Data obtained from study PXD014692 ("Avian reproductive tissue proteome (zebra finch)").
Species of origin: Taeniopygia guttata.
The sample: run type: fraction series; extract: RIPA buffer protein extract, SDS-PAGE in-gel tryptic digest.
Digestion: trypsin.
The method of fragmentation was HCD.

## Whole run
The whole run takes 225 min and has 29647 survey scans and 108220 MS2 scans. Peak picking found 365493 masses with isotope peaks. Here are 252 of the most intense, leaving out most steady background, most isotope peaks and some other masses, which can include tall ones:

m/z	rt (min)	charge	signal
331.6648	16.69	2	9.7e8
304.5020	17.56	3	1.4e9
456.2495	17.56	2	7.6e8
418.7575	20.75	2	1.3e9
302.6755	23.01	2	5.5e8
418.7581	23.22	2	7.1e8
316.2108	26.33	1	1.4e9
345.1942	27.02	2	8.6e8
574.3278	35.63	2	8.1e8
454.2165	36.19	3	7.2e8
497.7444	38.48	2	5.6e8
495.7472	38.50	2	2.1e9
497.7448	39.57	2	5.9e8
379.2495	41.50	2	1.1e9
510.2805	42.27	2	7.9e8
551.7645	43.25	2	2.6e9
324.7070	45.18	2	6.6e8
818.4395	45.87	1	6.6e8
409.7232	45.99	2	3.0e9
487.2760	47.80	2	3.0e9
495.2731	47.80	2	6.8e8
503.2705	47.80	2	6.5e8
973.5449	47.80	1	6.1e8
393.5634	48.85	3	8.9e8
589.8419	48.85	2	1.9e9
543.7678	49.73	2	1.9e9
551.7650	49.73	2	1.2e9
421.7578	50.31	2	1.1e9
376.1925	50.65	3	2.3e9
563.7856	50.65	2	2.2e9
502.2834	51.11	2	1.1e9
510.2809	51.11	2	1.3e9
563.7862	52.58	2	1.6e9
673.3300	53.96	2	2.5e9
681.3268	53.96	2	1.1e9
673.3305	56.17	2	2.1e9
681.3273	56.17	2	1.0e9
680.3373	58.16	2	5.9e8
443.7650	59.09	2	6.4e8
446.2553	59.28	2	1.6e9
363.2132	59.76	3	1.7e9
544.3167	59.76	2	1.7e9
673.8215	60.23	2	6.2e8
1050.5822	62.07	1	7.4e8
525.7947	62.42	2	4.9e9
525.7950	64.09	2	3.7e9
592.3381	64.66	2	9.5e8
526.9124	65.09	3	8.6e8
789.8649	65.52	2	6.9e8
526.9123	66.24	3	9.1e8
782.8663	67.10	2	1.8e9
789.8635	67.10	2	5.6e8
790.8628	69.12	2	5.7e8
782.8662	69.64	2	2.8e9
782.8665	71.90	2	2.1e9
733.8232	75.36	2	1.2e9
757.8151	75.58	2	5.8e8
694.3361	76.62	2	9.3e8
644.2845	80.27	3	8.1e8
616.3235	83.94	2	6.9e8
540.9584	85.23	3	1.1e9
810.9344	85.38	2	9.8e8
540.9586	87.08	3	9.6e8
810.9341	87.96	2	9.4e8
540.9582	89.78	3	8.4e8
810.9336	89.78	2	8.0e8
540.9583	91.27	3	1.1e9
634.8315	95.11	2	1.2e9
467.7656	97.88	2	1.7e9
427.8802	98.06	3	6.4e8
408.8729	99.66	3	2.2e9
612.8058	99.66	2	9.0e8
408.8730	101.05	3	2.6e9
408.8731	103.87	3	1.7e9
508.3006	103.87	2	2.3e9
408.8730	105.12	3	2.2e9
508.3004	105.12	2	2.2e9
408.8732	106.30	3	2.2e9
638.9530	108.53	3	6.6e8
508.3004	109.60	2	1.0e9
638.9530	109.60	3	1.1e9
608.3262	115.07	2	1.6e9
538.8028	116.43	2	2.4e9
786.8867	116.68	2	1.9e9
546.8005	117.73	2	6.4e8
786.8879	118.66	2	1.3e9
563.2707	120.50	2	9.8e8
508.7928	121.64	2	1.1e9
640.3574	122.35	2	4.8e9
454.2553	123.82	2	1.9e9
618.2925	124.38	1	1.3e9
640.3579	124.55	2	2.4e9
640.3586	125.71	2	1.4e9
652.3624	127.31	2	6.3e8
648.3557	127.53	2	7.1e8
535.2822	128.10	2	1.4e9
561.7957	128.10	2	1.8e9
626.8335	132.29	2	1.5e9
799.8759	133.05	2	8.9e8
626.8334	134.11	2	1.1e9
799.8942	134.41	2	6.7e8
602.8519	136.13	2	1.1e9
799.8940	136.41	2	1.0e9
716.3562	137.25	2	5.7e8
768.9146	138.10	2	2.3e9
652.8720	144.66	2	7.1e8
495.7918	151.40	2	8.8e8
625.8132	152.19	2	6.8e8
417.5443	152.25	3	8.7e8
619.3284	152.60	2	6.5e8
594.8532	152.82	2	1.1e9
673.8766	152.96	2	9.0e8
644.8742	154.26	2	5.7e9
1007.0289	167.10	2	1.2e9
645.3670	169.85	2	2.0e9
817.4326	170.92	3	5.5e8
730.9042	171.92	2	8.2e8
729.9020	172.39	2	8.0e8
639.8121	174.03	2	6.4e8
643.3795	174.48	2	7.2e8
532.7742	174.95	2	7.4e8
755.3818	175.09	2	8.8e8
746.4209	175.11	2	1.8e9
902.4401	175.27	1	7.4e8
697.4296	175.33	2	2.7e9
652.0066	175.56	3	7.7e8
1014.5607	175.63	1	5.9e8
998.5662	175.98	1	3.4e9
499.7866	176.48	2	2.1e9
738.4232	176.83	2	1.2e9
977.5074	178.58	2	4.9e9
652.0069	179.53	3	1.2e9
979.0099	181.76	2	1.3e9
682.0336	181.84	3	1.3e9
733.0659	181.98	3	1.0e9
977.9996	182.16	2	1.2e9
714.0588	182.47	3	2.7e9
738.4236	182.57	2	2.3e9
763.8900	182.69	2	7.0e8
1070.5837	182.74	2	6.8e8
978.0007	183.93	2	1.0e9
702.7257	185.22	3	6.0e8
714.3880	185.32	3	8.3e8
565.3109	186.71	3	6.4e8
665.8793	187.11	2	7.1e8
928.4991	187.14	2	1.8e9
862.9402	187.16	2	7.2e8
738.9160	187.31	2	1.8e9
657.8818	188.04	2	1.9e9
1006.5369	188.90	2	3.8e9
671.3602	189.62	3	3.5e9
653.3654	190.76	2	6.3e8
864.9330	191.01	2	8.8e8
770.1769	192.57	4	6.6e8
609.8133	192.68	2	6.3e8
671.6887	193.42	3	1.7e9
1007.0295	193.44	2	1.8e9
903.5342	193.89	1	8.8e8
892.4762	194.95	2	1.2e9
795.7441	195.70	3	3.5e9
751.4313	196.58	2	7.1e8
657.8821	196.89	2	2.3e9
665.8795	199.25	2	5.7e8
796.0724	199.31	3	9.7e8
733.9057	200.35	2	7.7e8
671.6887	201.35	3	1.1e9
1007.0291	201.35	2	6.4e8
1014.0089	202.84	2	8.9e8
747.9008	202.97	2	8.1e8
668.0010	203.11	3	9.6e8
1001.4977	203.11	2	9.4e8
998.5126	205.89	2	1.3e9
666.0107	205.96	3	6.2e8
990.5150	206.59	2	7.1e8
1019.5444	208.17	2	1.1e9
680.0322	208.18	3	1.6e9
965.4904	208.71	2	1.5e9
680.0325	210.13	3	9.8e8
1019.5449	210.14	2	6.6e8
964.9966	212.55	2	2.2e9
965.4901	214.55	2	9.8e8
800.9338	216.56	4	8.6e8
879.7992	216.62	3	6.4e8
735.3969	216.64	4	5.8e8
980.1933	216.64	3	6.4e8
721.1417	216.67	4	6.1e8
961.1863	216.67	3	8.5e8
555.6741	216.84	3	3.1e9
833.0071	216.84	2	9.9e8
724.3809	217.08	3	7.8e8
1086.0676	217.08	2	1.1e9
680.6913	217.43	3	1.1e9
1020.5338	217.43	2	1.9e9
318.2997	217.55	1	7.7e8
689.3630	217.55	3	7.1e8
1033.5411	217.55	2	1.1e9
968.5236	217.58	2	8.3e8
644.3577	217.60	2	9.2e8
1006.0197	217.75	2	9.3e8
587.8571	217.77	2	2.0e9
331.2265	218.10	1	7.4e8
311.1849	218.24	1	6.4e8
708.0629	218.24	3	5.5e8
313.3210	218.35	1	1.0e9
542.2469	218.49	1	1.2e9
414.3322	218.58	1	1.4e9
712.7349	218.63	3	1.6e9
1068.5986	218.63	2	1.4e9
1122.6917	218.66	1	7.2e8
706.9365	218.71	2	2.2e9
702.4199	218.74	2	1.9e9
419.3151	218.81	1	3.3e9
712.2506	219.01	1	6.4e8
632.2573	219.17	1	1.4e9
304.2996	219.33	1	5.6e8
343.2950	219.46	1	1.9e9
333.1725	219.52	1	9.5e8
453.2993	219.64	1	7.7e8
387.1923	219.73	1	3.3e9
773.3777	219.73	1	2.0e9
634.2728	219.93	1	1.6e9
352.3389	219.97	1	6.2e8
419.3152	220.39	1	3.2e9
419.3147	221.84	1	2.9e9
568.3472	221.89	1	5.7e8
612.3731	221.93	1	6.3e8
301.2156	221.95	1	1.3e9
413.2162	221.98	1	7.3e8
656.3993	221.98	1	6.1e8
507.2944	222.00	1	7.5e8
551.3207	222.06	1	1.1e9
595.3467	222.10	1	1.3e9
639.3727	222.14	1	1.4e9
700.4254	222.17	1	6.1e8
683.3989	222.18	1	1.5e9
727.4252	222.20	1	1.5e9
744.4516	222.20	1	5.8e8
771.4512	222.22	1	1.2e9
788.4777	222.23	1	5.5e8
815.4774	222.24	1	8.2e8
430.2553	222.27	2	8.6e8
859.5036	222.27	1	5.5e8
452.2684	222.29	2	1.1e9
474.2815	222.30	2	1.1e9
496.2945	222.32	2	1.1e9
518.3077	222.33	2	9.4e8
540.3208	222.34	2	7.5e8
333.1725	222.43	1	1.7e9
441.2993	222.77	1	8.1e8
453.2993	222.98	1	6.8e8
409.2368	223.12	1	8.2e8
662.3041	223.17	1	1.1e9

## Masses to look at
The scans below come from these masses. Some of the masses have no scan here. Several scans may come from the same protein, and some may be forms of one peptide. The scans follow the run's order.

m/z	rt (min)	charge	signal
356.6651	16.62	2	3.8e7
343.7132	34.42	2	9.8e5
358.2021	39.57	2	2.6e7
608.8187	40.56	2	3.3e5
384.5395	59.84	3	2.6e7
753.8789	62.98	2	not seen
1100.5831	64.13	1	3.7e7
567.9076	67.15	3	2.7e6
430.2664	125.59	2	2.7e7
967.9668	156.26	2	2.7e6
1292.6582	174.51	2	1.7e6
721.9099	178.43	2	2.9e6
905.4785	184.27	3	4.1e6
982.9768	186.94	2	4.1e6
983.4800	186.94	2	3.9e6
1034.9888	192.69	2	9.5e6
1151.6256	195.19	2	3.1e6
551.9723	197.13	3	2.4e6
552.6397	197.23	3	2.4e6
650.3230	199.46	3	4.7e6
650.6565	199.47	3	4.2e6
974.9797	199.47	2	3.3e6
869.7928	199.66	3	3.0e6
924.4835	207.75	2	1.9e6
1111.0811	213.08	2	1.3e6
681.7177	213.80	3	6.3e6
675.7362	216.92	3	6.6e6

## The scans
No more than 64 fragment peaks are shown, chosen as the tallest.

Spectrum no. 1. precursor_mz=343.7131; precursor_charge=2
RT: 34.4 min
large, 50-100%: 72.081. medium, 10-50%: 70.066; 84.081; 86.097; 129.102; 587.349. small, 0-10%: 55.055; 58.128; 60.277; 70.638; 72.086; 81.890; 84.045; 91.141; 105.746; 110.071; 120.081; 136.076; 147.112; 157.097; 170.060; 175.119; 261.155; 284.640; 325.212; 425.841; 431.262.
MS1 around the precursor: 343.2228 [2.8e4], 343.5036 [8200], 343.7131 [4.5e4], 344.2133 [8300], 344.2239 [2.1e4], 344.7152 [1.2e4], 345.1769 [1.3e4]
Top candidate: none found

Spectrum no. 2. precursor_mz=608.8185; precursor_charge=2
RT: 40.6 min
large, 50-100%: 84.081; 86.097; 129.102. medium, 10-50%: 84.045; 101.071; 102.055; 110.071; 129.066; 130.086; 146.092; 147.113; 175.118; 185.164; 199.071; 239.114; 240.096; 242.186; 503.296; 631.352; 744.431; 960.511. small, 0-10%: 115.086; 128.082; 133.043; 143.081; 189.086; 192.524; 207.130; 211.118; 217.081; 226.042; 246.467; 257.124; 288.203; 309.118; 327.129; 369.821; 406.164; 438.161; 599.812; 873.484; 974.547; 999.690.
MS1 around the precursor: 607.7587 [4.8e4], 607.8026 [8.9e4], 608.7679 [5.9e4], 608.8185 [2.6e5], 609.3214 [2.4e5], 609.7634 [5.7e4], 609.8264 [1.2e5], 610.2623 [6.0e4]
Top candidate: QQSELQSQIR
Match probability: 99%
Protein: LIM and SH3 domain protein 1 (LASP1, A0A674GXV9)
Fragment assignments:
86.10: imm. L/I
960.51: y8
631.35: y5
503.30: y4
175.12: y1
240.10: b2-NH3
744.43: y6
84.05: imm. E-H2O
101.07: a1
199.07: int. SE-H2O
239.11: b2-H2O
102.06: imm. E
873.48: y7
327.13: b3-NH3
599.81: parent-H2O 2+
217.08: int. SE
288.20: y2
189.09: int. SE-CO
257.12: b2

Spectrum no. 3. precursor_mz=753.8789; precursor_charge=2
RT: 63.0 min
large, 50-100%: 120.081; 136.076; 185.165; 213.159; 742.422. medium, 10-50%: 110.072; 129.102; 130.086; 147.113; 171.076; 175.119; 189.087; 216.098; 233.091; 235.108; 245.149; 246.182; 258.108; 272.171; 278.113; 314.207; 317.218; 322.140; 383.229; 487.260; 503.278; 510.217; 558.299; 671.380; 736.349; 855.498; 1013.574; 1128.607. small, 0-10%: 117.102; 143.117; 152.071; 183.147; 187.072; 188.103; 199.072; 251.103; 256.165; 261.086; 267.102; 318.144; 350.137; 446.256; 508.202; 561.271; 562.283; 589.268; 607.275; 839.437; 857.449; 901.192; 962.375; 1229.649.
Top candidate: YNTDGTIAIASQPR
Match probability: 99%
Protein: Succinyl-CoA:3-ketoacid-coenzyme A transferase (OXCT1, H0YVK0)
Fragment assignments:
136.08: imm. Y
742.42: y7
558.30: y5
278.11: b2
671.38: y6
1013.57: y10
855.50: y8
272.17: y2
175.12: y1
487.26: y4
1128.61: y11
261.09: b2-NH3
1229.65: y12
256.17: int. AIA

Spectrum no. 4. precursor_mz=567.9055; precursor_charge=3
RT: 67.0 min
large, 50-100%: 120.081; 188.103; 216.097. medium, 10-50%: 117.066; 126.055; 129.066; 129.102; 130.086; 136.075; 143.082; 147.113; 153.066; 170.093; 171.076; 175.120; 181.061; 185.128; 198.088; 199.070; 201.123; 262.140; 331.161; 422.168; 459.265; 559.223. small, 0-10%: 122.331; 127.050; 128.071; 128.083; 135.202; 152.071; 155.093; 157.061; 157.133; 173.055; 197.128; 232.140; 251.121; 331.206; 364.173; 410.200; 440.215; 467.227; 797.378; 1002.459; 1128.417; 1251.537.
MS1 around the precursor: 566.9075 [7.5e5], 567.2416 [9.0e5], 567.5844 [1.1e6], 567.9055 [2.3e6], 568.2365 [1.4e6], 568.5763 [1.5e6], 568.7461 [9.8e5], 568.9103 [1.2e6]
Top candidate: no reliable match

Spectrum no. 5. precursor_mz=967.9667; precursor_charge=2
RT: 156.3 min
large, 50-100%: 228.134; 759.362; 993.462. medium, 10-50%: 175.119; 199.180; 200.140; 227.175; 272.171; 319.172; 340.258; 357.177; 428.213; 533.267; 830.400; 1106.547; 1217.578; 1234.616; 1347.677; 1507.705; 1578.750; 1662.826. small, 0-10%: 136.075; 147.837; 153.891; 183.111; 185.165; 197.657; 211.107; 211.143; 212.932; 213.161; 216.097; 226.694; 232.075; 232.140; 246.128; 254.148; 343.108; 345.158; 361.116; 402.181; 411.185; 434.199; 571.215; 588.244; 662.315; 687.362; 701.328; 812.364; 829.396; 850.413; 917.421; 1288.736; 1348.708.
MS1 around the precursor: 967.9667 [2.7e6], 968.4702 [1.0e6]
Top candidate: NLEAC[Carbamidomethyl]LQIYAPEVDSGR
Match probability: 99%
Protein: Gamma-interferon-inducible lysosomal thiol reductase (IFI30, H0YQ45)
Fragment assignments:
993.46: y9
759.36: y7
228.13: b2
830.40: y8
1234.62: y11
1106.55: y10
175.12: y1
200.14: a2
357.18: b3
319.17: y3
1578.75: y14
1347.68: y12
428.21: b4
1217.58: y11-NH3
533.27: y5
402.18: int. C[Carbamidomethyl]LQ
434.20: y4
136.08: imm. Y
812.36: b7-NH3
662.32: y6
345.16: int. AC[Carbamidomethyl]L
701.33: b6
232.08: int. AC[Carbamidomethyl]
588.24: b5
232.14: y2
571.22: b5-NH3
361.12: int. EAC[Carbamidomethyl]
411.19: b4-NH3
343.11: int. EAC[Carbamidomethyl]-H2O
211.11: b2-NH3

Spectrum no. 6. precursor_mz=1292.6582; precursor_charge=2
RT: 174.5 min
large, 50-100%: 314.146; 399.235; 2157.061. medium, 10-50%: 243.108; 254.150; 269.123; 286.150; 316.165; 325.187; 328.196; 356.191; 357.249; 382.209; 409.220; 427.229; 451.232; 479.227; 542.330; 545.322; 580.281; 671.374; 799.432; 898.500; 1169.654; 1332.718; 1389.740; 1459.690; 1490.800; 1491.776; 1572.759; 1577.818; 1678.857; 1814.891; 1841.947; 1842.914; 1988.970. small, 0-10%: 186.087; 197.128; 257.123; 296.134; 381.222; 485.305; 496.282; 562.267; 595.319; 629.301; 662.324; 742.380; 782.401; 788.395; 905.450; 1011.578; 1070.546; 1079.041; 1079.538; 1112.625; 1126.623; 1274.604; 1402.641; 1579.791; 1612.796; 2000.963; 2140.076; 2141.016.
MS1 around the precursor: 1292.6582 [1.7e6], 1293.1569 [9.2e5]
Top candidate: AGGAGIPAFYTSTGYGTLVQEGGAPIK at M+1
Match probability: 99%
Protein: Succinyl-CoA:3-ketoacid-coenzyme A transferase (OXCT1, H0YVK0)
Fragment assignments:
399.24: a6
2157.06: y21
314.15: b5
1169.65: y12
1678.86: y17
427.23: b6
357.25: y3
1577.82: y16
1841.95: y18
1389.74: y14
799.43: y8
286.15: a5
316.17: int. PAF
542.33: y6
1490.80: y15
1572.76: b17
898.50: y9
1332.72: y13
409.22: b6-H2O
671.37: y7
1988.97: y19
243.11: int. GGAG
479.23: int. PAFY
742.38: b9
1011.58: y10
186.09: b3
1079.54: y21 2+ M+1
257.12: b4
782.40: y8-NH3
905.45: b10
485.31: y5
1070.55: y21-NH3 2+
1079.04: y21 2+
1112.63: y11
296.13: b5-H2O
2140.08: y21-NH3
595.32: b8

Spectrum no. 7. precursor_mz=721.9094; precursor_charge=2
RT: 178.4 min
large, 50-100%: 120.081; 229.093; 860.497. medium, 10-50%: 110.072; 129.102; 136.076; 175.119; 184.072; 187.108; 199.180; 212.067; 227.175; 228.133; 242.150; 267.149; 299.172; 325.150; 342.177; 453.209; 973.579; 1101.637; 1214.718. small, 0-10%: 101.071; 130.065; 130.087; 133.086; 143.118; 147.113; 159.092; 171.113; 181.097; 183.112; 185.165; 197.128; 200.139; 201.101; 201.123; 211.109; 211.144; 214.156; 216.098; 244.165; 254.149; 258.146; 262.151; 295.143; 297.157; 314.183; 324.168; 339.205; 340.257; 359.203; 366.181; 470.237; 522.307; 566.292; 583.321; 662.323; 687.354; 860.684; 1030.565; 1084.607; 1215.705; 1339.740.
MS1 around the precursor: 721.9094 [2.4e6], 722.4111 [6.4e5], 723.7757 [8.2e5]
Top candidate: NNLQLPLQFLSR
Match probability: 99%
Protein: NPC intracellular cholesterol transporter 1 (NPC1, A0A674GMW5)
Fragment assignments:
860.50: y7
120.08: imm. F
229.09: b2
342.18: b3
973.58: y8
1101.64: y9
228.13: int. NL
212.07: b2-NH3
325.15: b3-NH3
242.15: int. LQ
175.12: y1
453.21: b4-NH3
1214.72: y10
470.24: b4
101.07: imm. Q
1084.61: y9-NH3
200.14: int. NL-CO
314.18: a3
583.32: b5
566.29: b5-NH3
183.11: int. LS-H2O
339.21: int. QLP
262.15: y2
214.16: int. LQ-CO
324.17: b3-H2O
201.10: a2
522.31: y4
201.12: int. LS
211.14: int. LP

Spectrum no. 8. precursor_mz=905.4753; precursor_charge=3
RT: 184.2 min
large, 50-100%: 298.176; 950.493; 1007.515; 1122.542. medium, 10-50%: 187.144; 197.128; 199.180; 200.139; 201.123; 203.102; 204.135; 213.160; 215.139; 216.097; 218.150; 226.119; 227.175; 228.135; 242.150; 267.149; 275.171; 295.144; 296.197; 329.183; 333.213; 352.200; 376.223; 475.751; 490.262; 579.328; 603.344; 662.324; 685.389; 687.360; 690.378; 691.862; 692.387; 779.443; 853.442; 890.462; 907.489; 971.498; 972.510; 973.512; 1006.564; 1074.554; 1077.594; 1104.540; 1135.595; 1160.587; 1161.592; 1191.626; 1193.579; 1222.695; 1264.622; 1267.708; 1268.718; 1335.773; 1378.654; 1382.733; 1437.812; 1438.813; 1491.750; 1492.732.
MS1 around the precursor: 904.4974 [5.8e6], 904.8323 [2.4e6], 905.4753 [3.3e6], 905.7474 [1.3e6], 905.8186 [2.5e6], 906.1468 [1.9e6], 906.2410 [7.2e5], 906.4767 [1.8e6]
Top candidate: TTLQSLNITHILNAADGPYSINTGAK at M+1
Match probability: 98%
Protein: Dual specificity protein phosphatase 13-like (LOC100220302, H0Z883)
Fragment assignments:
1007.52: y10
1122.54: y11
298.18: b3-H2O
950.49: y9
490.26: y5
242.15: int. LQ
203.10: b2
690.38: y7
1193.58: y12
199.18: int. IL-CO
227.18: int. IL
1378.65: y14
1491.75: y15
1264.62: y13
603.34: y6
376.22: y4
215.14: int. TL
228.14: int. LN
853.44: y8
1135.60: y22 2+
197.13: int. TL-H2O
1160.59: b22-H2O 2+
201.12: y2-NH3
475.75: y9 2+
275.17: y3
200.14: y2-H2O
187.14: int. TL-CO
216.10: int. QS
329.18: int. LQS
218.15: y2
1335.77: b12
352.20: int. ITH
1104.54: y11-H2O

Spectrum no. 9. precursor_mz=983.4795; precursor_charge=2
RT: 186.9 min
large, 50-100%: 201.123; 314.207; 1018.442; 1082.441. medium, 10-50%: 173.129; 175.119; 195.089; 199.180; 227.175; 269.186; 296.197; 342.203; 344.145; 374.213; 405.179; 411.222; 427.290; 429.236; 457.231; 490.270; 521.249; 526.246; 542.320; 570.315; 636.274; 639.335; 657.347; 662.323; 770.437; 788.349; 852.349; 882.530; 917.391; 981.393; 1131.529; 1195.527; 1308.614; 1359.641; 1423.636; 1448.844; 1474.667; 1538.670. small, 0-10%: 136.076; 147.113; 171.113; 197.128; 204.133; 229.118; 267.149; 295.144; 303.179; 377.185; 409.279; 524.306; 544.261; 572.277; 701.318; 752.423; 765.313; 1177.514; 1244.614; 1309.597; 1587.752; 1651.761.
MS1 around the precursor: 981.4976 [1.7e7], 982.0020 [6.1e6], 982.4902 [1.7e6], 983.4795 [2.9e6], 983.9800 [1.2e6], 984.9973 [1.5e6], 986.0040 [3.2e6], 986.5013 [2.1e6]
Top candidate: SLLLDDLLTESEDM[Oxidation]AQR at M+1
Match probability: 99%
Protein: Dynamin-1-like protein (DNM1L, A0A674HUT3)
Fragment assignments:
201.12: b2
1082.44: y9
314.21: b3
1018.44: y9-CH4SO
173.13: a2
1195.53: y10
852.35: y7
1131.53: y10-CH4SO
175.12: y1
981.39: y8
457.23: int. LLDD
639.34: b6-H2O
227.18: int. LL
199.18: int. LL-CO
1538.67: y13
788.35: y7-CH4SO
344.15: int. LDD
657.35: b6
1474.67: y13-CH4SO
917.39: y8-CH4SO
342.20: int. LLD
521.25: y4
1423.64: y12
770.44: b7
636.27: y5
1308.61: y11
296.20: b3-H2O
542.32: b5
1359.64: y12-CH4SO
427.29: b4
374.21: y3
1244.61: y11-CH4SO
752.42: b7-H2O
1651.76: y14
229.12: int. LD
765.31: y6
303.18: y2
1587.75: y14-CH4SO
524.31: b5-H2O
572.28: y5-CH4SO
409.28: b4-H2O
1177.51: y10-H2O
701.32: y6-CH4SO

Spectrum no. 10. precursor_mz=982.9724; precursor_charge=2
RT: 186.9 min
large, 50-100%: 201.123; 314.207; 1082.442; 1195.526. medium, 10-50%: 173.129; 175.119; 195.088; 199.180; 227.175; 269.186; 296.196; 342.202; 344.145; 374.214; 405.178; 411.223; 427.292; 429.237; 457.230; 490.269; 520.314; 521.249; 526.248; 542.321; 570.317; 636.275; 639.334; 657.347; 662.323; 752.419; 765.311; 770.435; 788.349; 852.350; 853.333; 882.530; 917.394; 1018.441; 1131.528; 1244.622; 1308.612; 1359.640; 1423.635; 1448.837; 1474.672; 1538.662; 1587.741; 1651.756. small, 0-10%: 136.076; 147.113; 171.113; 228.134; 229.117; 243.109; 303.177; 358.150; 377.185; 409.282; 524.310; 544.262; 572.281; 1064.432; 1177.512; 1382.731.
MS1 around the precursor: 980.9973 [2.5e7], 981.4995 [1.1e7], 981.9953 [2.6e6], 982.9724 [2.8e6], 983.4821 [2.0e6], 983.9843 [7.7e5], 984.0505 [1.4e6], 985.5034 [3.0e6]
Top candidate: SLLLDDLLTESEDM[Oxidation]AQR
Match probability: 90%
Protein: Dynamin-1-like protein (DNM1L, A0A674HUT3)
Fragment assignments:
1082.44: y9
201.12: b2
314.21: b3
1195.53: y10
1018.44: y9-CH4SO
852.35: y7
173.13: a2
1131.53: y10-CH4SO
457.23: int. LLDD
1538.66: y13
639.33: b6-H2O
175.12: y1
227.18: int. LL
199.18: int. LL-CO
657.35: b6
788.35: y7-CH4SO
1474.67: y13-CH4SO
344.15: int. LDD
917.39: y8-CH4SO
521.25: y4
1423.64: y12
1308.61: y11
342.20: int. LLD
752.42: b7-H2O
770.44: b7
542.32: b5
296.20: b3-H2O
636.28: y5
1359.64: y12-CH4SO
1651.76: y14
374.21: y3
765.31: y6
427.29: b4
1587.74: y14-CH4SO
409.28: b4-H2O
229.12: int. LD
1177.51: y10-H2O
303.18: y2
524.31: b5-H2O
572.28: y5-CH4SO
1064.43: y9-H2O

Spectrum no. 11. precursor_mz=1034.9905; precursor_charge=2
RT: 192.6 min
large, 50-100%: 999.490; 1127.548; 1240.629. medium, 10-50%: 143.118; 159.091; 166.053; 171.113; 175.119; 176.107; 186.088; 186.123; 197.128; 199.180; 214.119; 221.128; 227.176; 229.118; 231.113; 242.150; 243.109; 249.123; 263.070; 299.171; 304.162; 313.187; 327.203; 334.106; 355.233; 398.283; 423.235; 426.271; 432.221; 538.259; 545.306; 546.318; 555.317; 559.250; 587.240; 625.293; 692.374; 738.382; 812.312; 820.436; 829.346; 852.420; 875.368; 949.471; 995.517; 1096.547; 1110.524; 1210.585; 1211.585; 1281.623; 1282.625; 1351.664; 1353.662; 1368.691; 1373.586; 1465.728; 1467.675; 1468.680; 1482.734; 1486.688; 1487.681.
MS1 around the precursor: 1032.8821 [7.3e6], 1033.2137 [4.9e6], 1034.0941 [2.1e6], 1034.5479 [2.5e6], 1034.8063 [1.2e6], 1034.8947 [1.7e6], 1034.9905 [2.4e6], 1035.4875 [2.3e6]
Top candidate: LDDGWNQIQFNLSDFTR
Match probability: 99%
Protein: Cilia and flagella associated protein 20 (CFAP20, H0Z2V2)
Fragment assignments:
1127.55: y9
1240.63: y10
999.49: y8
1482.73: y12
175.12: y1
852.42: y7
625.29: y5
423.24: y3
159.09: imm. W
1368.69: y11
242.15: int. QI
559.25: a5
1110.52: y9-NH3
738.38: y6
221.13: int. FT-CO
249.12: int. FT
829.35: b7
231.11: int. FT-H2O
243.11: int. NQ
538.26: y4
1351.66: y11-NH3
587.24: b5
229.12: b2

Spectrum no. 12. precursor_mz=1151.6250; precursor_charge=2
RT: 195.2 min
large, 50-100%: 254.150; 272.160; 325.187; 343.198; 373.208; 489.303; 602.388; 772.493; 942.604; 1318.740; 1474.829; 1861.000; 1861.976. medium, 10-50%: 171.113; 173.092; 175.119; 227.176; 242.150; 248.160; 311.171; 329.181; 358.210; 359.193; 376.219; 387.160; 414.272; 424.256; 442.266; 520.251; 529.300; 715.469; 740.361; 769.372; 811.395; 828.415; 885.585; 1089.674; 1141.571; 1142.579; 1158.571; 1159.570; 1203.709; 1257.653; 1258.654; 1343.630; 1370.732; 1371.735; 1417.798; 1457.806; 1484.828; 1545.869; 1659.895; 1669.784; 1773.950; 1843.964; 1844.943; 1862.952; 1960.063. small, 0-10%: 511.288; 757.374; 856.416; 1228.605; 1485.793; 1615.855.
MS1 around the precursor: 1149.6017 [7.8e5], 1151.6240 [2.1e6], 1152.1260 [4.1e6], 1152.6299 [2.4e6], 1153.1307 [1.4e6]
Top candidate: GITAVSNNAGVDNFGLGLLLQTK
Match probability: 99%
Protein: Succinyl-CoA:3-ketoacid-coenzyme A transferase (OXCT1, H0YVK0)
Fragment assignments:
1474.83: y14
325.19: b4-H2O
1318.74: y12
343.20: b4
772.49: y7
489.30: y4
942.60: y9
602.39: y5
1861.00: y18
254.15: b3-H2O
272.16: b3
248.16: y2
1545.87: y15
376.22: y3
1203.71: y11
359.19: y3-NH3
442.27: b5
1089.67: y10
358.21: y3-H2O
1659.90: y16
414.27: a5
1773.95: y17
811.40: b9-NH3
1417.80: y13
885.59: y8
828.42: b9
171.11: b2
173.09: int. TA
1843.96: y18-NH3
715.47: y6
227.18: int. LL
1343.63: b14-NH3
740.36: b8-NH3
424.26: b5-H2O
387.16: int. SNNA
529.30: b6
1457.81: y14-NH3
1960.06: y19
242.15: int. LQ
757.37: b8
511.29: b6-H2O

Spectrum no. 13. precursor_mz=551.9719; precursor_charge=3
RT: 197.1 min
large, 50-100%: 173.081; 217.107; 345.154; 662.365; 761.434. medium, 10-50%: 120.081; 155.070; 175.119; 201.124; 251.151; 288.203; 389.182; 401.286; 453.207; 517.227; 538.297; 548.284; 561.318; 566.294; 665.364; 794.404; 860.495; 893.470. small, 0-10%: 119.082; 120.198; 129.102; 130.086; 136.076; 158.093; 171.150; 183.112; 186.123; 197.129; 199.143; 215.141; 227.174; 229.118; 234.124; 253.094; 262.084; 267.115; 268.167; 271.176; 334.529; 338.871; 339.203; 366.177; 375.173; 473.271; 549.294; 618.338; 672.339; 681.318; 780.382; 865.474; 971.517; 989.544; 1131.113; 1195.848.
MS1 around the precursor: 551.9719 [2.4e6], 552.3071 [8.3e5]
Top candidate: LHDSIVEVVTC[Carbamidomethyl]LLR
Match probability: 99%
Protein: Dynamin-1-like protein (DNM1L, A0A674HUT3)
Fragment assignments:
662.37: y5
761.43: y6
794.40: b7
561.32: y4
175.12: y1
566.29: b5
665.36: b6
201.12: int. SI
251.15: b2
893.47: b8
860.50: y7
453.21: b4
401.29: y3
548.28: b5-H2O
538.30: b10-H2O 2+
288.20: y2
262.08: int. TC[Carbamidomethyl]
989.54: y8
229.12: int. VE
271.18: y2-NH3
375.17: int. TC[Carbamidomethyl]L
865.47: a8
171.15: int. VV-CO
183.11: int. SI-H2O
227.17: int. LL
199.14: int. VV
253.09: int. HD
158.09: y1-NH3
366.18: b3

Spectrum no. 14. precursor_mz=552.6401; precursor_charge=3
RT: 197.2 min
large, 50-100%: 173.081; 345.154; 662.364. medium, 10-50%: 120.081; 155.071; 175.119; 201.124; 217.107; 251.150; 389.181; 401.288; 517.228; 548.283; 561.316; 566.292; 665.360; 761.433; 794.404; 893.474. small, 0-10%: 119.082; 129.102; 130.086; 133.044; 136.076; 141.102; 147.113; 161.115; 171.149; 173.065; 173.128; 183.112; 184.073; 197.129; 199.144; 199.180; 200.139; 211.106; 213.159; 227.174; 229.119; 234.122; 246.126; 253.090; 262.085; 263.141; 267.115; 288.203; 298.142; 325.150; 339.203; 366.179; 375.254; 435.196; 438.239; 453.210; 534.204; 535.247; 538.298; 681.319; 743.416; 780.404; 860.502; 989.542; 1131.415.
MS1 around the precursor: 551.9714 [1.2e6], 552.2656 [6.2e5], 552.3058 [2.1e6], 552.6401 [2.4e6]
Top candidate: LHDSIVEVVTC[Carbamidomethyl]LLR at M+2
Match probability: 99%
Protein: Dynamin-1-like protein (DNM1L, A0A674HUT3)
Fragment assignments:
662.36: y5
761.43: y6
794.40: b7
175.12: y1
566.29: b5
561.32: y4
665.36: b6
251.15: b2
893.47: b8
201.12: int. SI
401.29: y3
548.28: b5-H2O
860.50: y7
453.21: b4
288.20: y2
229.12: int. VE
366.18: b3
538.30: b10-H2O 2+
199.18: int. LL-CO
173.13: int. SI-CO
171.15: int. VV-CO
989.54: y8
211.11: int. VE-H2O
262.09: int. TC[Carbamidomethyl]
199.14: int. VV
213.16: int. IV
743.42: y6-H2O
227.17: int. LL
435.20: b4-H2O
183.11: int. SI-H2O
133.04: imm. C(cam)
438.24: b8-H2O 2+

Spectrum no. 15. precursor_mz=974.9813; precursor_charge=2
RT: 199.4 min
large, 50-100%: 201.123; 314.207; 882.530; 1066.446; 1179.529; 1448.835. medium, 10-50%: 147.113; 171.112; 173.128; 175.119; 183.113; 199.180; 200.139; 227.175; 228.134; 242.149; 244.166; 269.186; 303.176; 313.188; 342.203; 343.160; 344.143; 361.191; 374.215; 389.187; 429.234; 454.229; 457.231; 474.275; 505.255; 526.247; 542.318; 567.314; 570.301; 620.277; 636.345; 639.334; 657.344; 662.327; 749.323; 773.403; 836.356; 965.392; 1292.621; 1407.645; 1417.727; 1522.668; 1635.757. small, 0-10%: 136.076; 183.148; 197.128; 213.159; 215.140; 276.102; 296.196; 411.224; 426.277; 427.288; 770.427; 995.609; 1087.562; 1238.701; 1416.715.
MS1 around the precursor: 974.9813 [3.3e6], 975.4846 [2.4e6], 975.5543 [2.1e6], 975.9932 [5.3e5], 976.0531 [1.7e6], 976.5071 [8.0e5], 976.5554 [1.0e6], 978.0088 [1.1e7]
Against scan 10, this peptide measures about 15.98 Da lighter. Shared peaks include that scan's b3, b4, b5, b6, b7, y1, y2 and y3. Moved by the same mass: scan 10's y4 to 505.26, y6 to 749.32, y7 to 836.36, y9 to 1066.45, y10 to 1179.53.
Top candidate: SLLLDDLLTESEDMAQR
Match probability: 99%
Protein: Dynamin-1-like protein (DNM1L, A0A674HUT3)
Fragment assignments:
1066.45: y9
201.12: b2
1179.53: y10
314.21: b3
1522.67: y13
836.36: y7
965.39: y8
173.13: a2
175.12: y1
227.18: int. LL
1407.65: y12
505.26: y4
457.23: int. LLDD
199.18: int. LL-CO
639.33: b6-H2O
1292.62: y11
657.34: b6
344.14: int. LDD
1635.76: y14
620.28: y5
749.32: y6
342.20: int. LLD
542.32: b5
183.11: b2-H2O
374.22: y3
303.18: y2
215.14: int. LT
296.20: b3-H2O
427.29: b4
770.43: b7
197.13: int. LT-H2O

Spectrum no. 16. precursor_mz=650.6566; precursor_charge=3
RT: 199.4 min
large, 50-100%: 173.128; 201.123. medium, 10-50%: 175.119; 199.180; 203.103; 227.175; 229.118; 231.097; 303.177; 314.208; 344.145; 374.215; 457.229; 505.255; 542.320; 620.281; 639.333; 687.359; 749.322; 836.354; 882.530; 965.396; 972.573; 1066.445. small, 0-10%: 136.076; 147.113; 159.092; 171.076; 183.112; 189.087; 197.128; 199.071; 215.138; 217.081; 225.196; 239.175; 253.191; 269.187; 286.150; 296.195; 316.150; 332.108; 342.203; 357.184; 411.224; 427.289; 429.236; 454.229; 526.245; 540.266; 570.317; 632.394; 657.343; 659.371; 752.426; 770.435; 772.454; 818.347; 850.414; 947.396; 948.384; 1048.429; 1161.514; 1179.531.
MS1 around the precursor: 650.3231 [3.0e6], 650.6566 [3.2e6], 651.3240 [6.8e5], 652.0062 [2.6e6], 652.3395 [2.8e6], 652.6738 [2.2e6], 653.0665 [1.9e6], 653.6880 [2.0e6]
Top candidate: SLLLDDLLTESEDMAQR at M+1
Match probability: 99%
Protein: Dynamin-1-like protein (DNM1L, A0A674HUT3)
Fragment assignments:
173.13: a2
201.12: b2
836.35: y7
620.28: y5
505.26: y4
1066.45: y9
229.12: int. LD
344.15: int. LDD
199.18: int. LL-CO
965.40: y8
175.12: y1
314.21: b3
227.18: int. LL
374.22: y3
457.23: int. LLDD
749.32: y6
639.33: b6-H2O
203.10: int. TE-CO
231.10: int. TE
303.18: y2
542.32: b5
1179.53: y10
657.34: b6
342.20: int. LLD
770.44: b7
197.13: int. LT-H2O
217.08: int. ES
189.09: int. ES-CO
296.20: b3-H2O
947.40: y8-H2O
1048.43: y9-H2O
752.43: b7-H2O
199.07: int. ES-H2O
215.14: int. LT
286.15: y2-NH3
357.18: y3-NH3
183.11: b2-H2O
427.29: b4
818.35: y7-H2O
1161.51: y10-H2O
332.11: int. SED

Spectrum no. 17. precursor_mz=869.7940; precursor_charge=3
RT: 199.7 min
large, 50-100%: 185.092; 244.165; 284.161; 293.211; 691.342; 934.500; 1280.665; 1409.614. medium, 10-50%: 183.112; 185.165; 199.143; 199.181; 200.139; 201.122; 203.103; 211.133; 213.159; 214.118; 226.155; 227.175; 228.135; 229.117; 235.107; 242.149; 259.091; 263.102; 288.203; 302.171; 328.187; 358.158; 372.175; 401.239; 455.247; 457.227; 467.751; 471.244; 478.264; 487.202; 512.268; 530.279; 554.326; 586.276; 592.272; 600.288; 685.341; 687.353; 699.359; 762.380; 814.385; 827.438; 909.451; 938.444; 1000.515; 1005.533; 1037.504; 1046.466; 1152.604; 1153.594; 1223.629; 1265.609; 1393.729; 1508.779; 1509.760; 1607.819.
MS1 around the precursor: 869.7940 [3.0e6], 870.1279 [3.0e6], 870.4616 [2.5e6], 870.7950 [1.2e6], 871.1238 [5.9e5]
Top candidate: TTVVEVEEIVDIGAFAPEDIHVPK
Match probability: 99%
Protein: Succinyl-CoA:3-ketoacid-coenzyme A transferase (OXCT1, H0YVK0)
Fragment assignments:
284.16: b3-H2O
934.50: y8
1280.67: y12
185.09: b2-H2O
244.17: y2
691.34: int. PEDIHV
1005.53: y9
203.10: b2
1152.60: y10
302.17: b3
328.19: int. VVE
1508.78: y14
358.16: int. EVE
592.27: int. PEDIH
487.20: int. EVEE
1223.63: y11
457.23: int. VEVE
512.27: b5-H2O
471.24: int. VEEI
1153.59: y21 2+
1607.82: y15
467.75: y8 2+
1000.52: b9
530.28: b5
1393.73: y13
401.24: b4
372.18: int. EEI
242.15: int. IGA
226.16: y2-H2O

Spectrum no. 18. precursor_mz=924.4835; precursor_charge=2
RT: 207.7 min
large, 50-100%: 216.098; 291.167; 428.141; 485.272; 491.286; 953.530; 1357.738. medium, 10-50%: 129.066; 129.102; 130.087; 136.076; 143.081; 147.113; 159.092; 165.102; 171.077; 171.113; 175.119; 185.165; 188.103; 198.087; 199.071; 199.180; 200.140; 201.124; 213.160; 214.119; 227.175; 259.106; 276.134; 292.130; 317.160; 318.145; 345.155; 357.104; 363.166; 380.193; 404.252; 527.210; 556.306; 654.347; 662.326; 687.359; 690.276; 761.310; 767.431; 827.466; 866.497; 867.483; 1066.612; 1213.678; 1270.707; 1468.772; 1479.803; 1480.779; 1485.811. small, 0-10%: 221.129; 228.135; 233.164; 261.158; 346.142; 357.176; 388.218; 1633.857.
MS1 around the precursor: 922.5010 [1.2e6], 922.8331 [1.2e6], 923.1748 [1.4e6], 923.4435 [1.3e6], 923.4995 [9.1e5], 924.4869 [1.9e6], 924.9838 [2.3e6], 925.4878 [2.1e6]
Top candidate: NTFQSGFLSVLYSIGSK
Match probability: 99%
Protein: Cilia and flagella associated protein 20 (CFAP20, H0Z2V2)
Fragment assignments:
216.10: b2
1357.74: y13
953.53: y9
491.29: y5
291.17: y3
188.10: a2
654.35: y6
767.43: y7
198.09: b2-H2O
363.17: b3
1066.61: y10
1270.71: y12
345.16: b3-H2O
276.13: int. FQ
129.10: y1-H2O
147.11: y1
404.25: y4
136.08: imm. Y
866.50: y8
1213.68: y11
1468.77: y14-NH3
130.09: y1-NH3
185.17: int. VL-CO
201.12: int. LS
213.16: int. VL
199.07: b2-NH3
171.11: int. IG
292.13: int. SGF
261.16: int. FL
346.14: b3-NH3
233.16: int. FL-CO

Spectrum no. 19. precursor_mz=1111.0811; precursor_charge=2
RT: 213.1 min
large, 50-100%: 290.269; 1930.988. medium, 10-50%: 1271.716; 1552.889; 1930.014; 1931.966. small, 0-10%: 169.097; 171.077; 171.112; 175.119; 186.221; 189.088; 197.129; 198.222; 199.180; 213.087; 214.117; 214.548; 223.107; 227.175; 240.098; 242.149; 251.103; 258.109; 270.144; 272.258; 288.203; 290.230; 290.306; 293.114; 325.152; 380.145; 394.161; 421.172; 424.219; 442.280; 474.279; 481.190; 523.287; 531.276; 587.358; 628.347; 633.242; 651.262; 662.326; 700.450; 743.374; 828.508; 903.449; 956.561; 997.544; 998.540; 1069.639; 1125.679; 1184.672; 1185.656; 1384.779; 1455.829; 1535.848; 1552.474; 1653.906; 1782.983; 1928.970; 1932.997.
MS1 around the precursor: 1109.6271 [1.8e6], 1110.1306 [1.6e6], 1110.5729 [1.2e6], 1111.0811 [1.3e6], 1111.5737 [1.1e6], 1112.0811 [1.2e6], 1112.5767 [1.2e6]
Top candidate: STSYETPALSDLQQLLWLR
Match probability: 99%
Protein: Dual specificity protein phosphatase 13-like (LOC100220302, H0Z883)
Fragment assignments:
1552.89: y13
1271.72: y10
175.12: y1
474.28: y3
1653.91: y14
258.11: b3-H2O
1384.78: y11
1184.67: y9
1069.64: y8
1455.83: y12
270.14: int. TPA
587.36: y4
394.16: int. YET
1782.98: y15
288.20: y2
956.56: y7
421.17: b4-H2O
828.51: y6
171.08: b2-H2O
1535.85: y13-NH3
481.19: int. TSYE
700.45: y5
380.15: int. SYE
651.26: b6-H2O
189.09: b2

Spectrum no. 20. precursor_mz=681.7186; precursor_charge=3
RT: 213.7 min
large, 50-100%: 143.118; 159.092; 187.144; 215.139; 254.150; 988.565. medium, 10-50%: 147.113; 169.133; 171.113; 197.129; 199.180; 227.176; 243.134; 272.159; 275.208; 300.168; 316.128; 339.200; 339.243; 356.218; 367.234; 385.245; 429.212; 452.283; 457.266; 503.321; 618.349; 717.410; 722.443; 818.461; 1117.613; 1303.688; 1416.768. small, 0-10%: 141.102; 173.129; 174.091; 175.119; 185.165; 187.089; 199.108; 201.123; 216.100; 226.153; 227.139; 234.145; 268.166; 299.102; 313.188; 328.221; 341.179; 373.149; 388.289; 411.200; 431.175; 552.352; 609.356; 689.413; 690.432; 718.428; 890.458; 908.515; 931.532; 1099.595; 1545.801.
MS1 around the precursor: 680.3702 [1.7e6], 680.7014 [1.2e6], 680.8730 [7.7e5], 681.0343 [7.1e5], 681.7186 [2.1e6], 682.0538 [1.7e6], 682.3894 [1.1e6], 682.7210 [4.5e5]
Top candidate: GLTLIEIWEGLTVDDIKK
Match probability: 99%
Protein: Succinyl-CoA:3-ketoacid-coenzyme A transferase (OXCT1, H0YVK0)
Fragment assignments:
143.12: a2
988.57: y9
215.14: int. LT
159.09: imm. W
187.14: int. LT-CO
254.15: b3-H2O
818.46: y7
171.11: b2
243.13: int. IE
1117.61: y10
272.16: b3
1303.69: y11
356.22: int. LIE
717.41: y6
199.18: int. LI-CO
367.23: b4-H2O
147.11: y1
618.35: y5
227.18: int. LI
197.13: int. LT-H2O
457.27: y8-H2O 2+
275.21: y2
503.32: y4
316.13: int. WE
1416.77: y12
300.17: int. IW
722.44: b7-H2O
385.25: b4
429.21: int. EIW
388.29: y3
1545.80: y13
931.53: y8
328.22: int. LTL
201.12: int. TV
609.36: b6-H2O
431.18: int. TVDD
908.52: b8-H2O
411.20: int. EIW-H2O
1099.60: y10-H2O
173.13: int. TV-CO
373.15: int. WEG

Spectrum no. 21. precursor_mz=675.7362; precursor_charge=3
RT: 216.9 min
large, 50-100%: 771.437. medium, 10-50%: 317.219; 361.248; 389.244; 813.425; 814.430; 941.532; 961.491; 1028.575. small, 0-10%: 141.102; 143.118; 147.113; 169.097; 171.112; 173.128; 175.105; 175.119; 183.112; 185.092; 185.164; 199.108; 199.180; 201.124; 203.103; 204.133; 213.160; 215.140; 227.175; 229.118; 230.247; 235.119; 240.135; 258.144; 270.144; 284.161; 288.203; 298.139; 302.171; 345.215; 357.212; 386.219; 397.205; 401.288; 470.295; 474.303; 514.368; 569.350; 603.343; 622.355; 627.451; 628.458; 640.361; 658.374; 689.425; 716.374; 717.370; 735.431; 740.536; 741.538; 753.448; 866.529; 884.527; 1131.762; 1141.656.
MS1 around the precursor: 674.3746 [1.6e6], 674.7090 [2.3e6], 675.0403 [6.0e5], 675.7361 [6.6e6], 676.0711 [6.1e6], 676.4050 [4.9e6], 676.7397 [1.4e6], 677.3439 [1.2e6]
Top candidate: TTVLTAALLLSGIPAEVISR
Match probability: 99%
Protein: Guided entry of tail-anchored proteins factor (CAMLG, A0A674HIA3)
Fragment assignments:
771.44: y7
1028.58: y10
941.53: y9
884.53: y8
284.16: b3-H2O
753.45: b8-H2O
227.18: int. LL
201.12: int. TV
640.36: b7-H2O
199.18: int. LL-CO
175.12: y1
203.10: b2
169.10: int. PA
185.09: b2-H2O
603.34: y5
141.10: int. PA-CO
1141.66: y11
474.30: y4
658.37: b7
240.14: int. LSG-H2O
386.22: y7 2+
866.53: b9-H2O
175.11: a2
229.12: int. EV
298.14: int. PAE
215.14: int. LT
173.13: int. TV-CO
143.12: int. GI-CO
302.17: b3
357.21: int. LTAA
171.11: int. GI
185.16: int. VL-CO
397.21: int. PAEV
183.11: int. TV-H2O
213.16: int. VL
258.14: int. LSG

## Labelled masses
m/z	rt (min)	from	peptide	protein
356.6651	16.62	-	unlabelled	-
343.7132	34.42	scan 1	unlabelled	-
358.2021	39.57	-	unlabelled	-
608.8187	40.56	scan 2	QQSELQSQIR	LASP1
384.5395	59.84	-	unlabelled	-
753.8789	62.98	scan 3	YNTDGTIAIASQPR	OXCT1
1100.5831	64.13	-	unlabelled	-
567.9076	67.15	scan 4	unlabelled	-
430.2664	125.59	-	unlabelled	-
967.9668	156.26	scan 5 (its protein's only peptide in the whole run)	NLEAC[Carbamidomethyl]LQIYAPEVDSGR	IFI30 (rests on one peptide)
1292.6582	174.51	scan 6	AGGAGIPAFYTSTGYGTLVQEGGAPIK at M+1	OXCT1
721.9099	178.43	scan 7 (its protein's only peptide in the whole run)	NNLQLPLQFLSR	NPC1 (rests on one peptide)
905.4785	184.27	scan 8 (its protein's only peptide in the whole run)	TTLQSLNITHILNAADGPYSINTGAK at M+1	Dual specificity protein phosphatase 13-like (H0Z883) (rests on one peptide)
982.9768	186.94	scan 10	SLLLDDLLTESEDM[Oxidation]AQR	DNM1L
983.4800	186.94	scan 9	SLLLDDLLTESEDM[Oxidation]AQR at M+1	DNM1L
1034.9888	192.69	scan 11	LDDGWNQIQFNLSDFTR	CFAP20
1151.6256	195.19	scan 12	GITAVSNNAGVDNFGLGLLLQTK	OXCT1
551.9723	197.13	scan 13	LHDSIVEVVTC[Carbamidomethyl]LLR	DNM1L
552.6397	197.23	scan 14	LHDSIVEVVTC[Carbamidomethyl]LLR at M+2	DNM1L
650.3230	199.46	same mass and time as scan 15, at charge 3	SLLLDDLLTESEDMAQR	DNM1L
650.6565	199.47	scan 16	SLLLDDLLTESEDMAQR at M+1	DNM1L
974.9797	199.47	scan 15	SLLLDDLLTESEDMAQR	DNM1L
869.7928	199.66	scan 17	TTVVEVEEIVDIGAFAPEDIHVPK	OXCT1
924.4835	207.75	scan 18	NTFQSGFLSVLYSIGSK	CFAP20
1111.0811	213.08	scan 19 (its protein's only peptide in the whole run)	STSYETPALSDLQQLLWLR	Dual specificity protein phosphatase 13-like (H0Z883) (rests on one peptide)
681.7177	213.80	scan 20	GLTLIEIWEGLTVDDIKK	OXCT1
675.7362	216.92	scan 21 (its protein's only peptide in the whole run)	TTVLTAALLLSGIPAEVISR	CAMLG (rests on one peptide)

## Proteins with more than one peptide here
- Scans 3, 6, 12, 17 and 20: 5 peptides of Succinyl-CoA:3-ketoacid-coenzyme A transferase (OXCT1, H0YVK0). These scans cover residues 80-102, 143-183, 236-259 and 478-495 of its 533 residues.
- Scans 8 and 19: 2 peptides of Dual specificity protein phosphatase 13-like (LOC100220302, H0Z883). These scans cover residues 57-75 and 101-126 of its 242 residues.
- Scans 9, 10, 13, 14, 15 and 16: 2 peptides of Dynamin-1-like protein (DNM1L, A0A674HUT3). These scans cover residues 473-486 and 692-708 of its 735 residues.
- Scans 11 and 18: 2 peptides of Cilia and flagella associated protein 20 (CFAP20, H0Z2V2). These scans cover residues 4-20 and 125-141 of its 193 residues.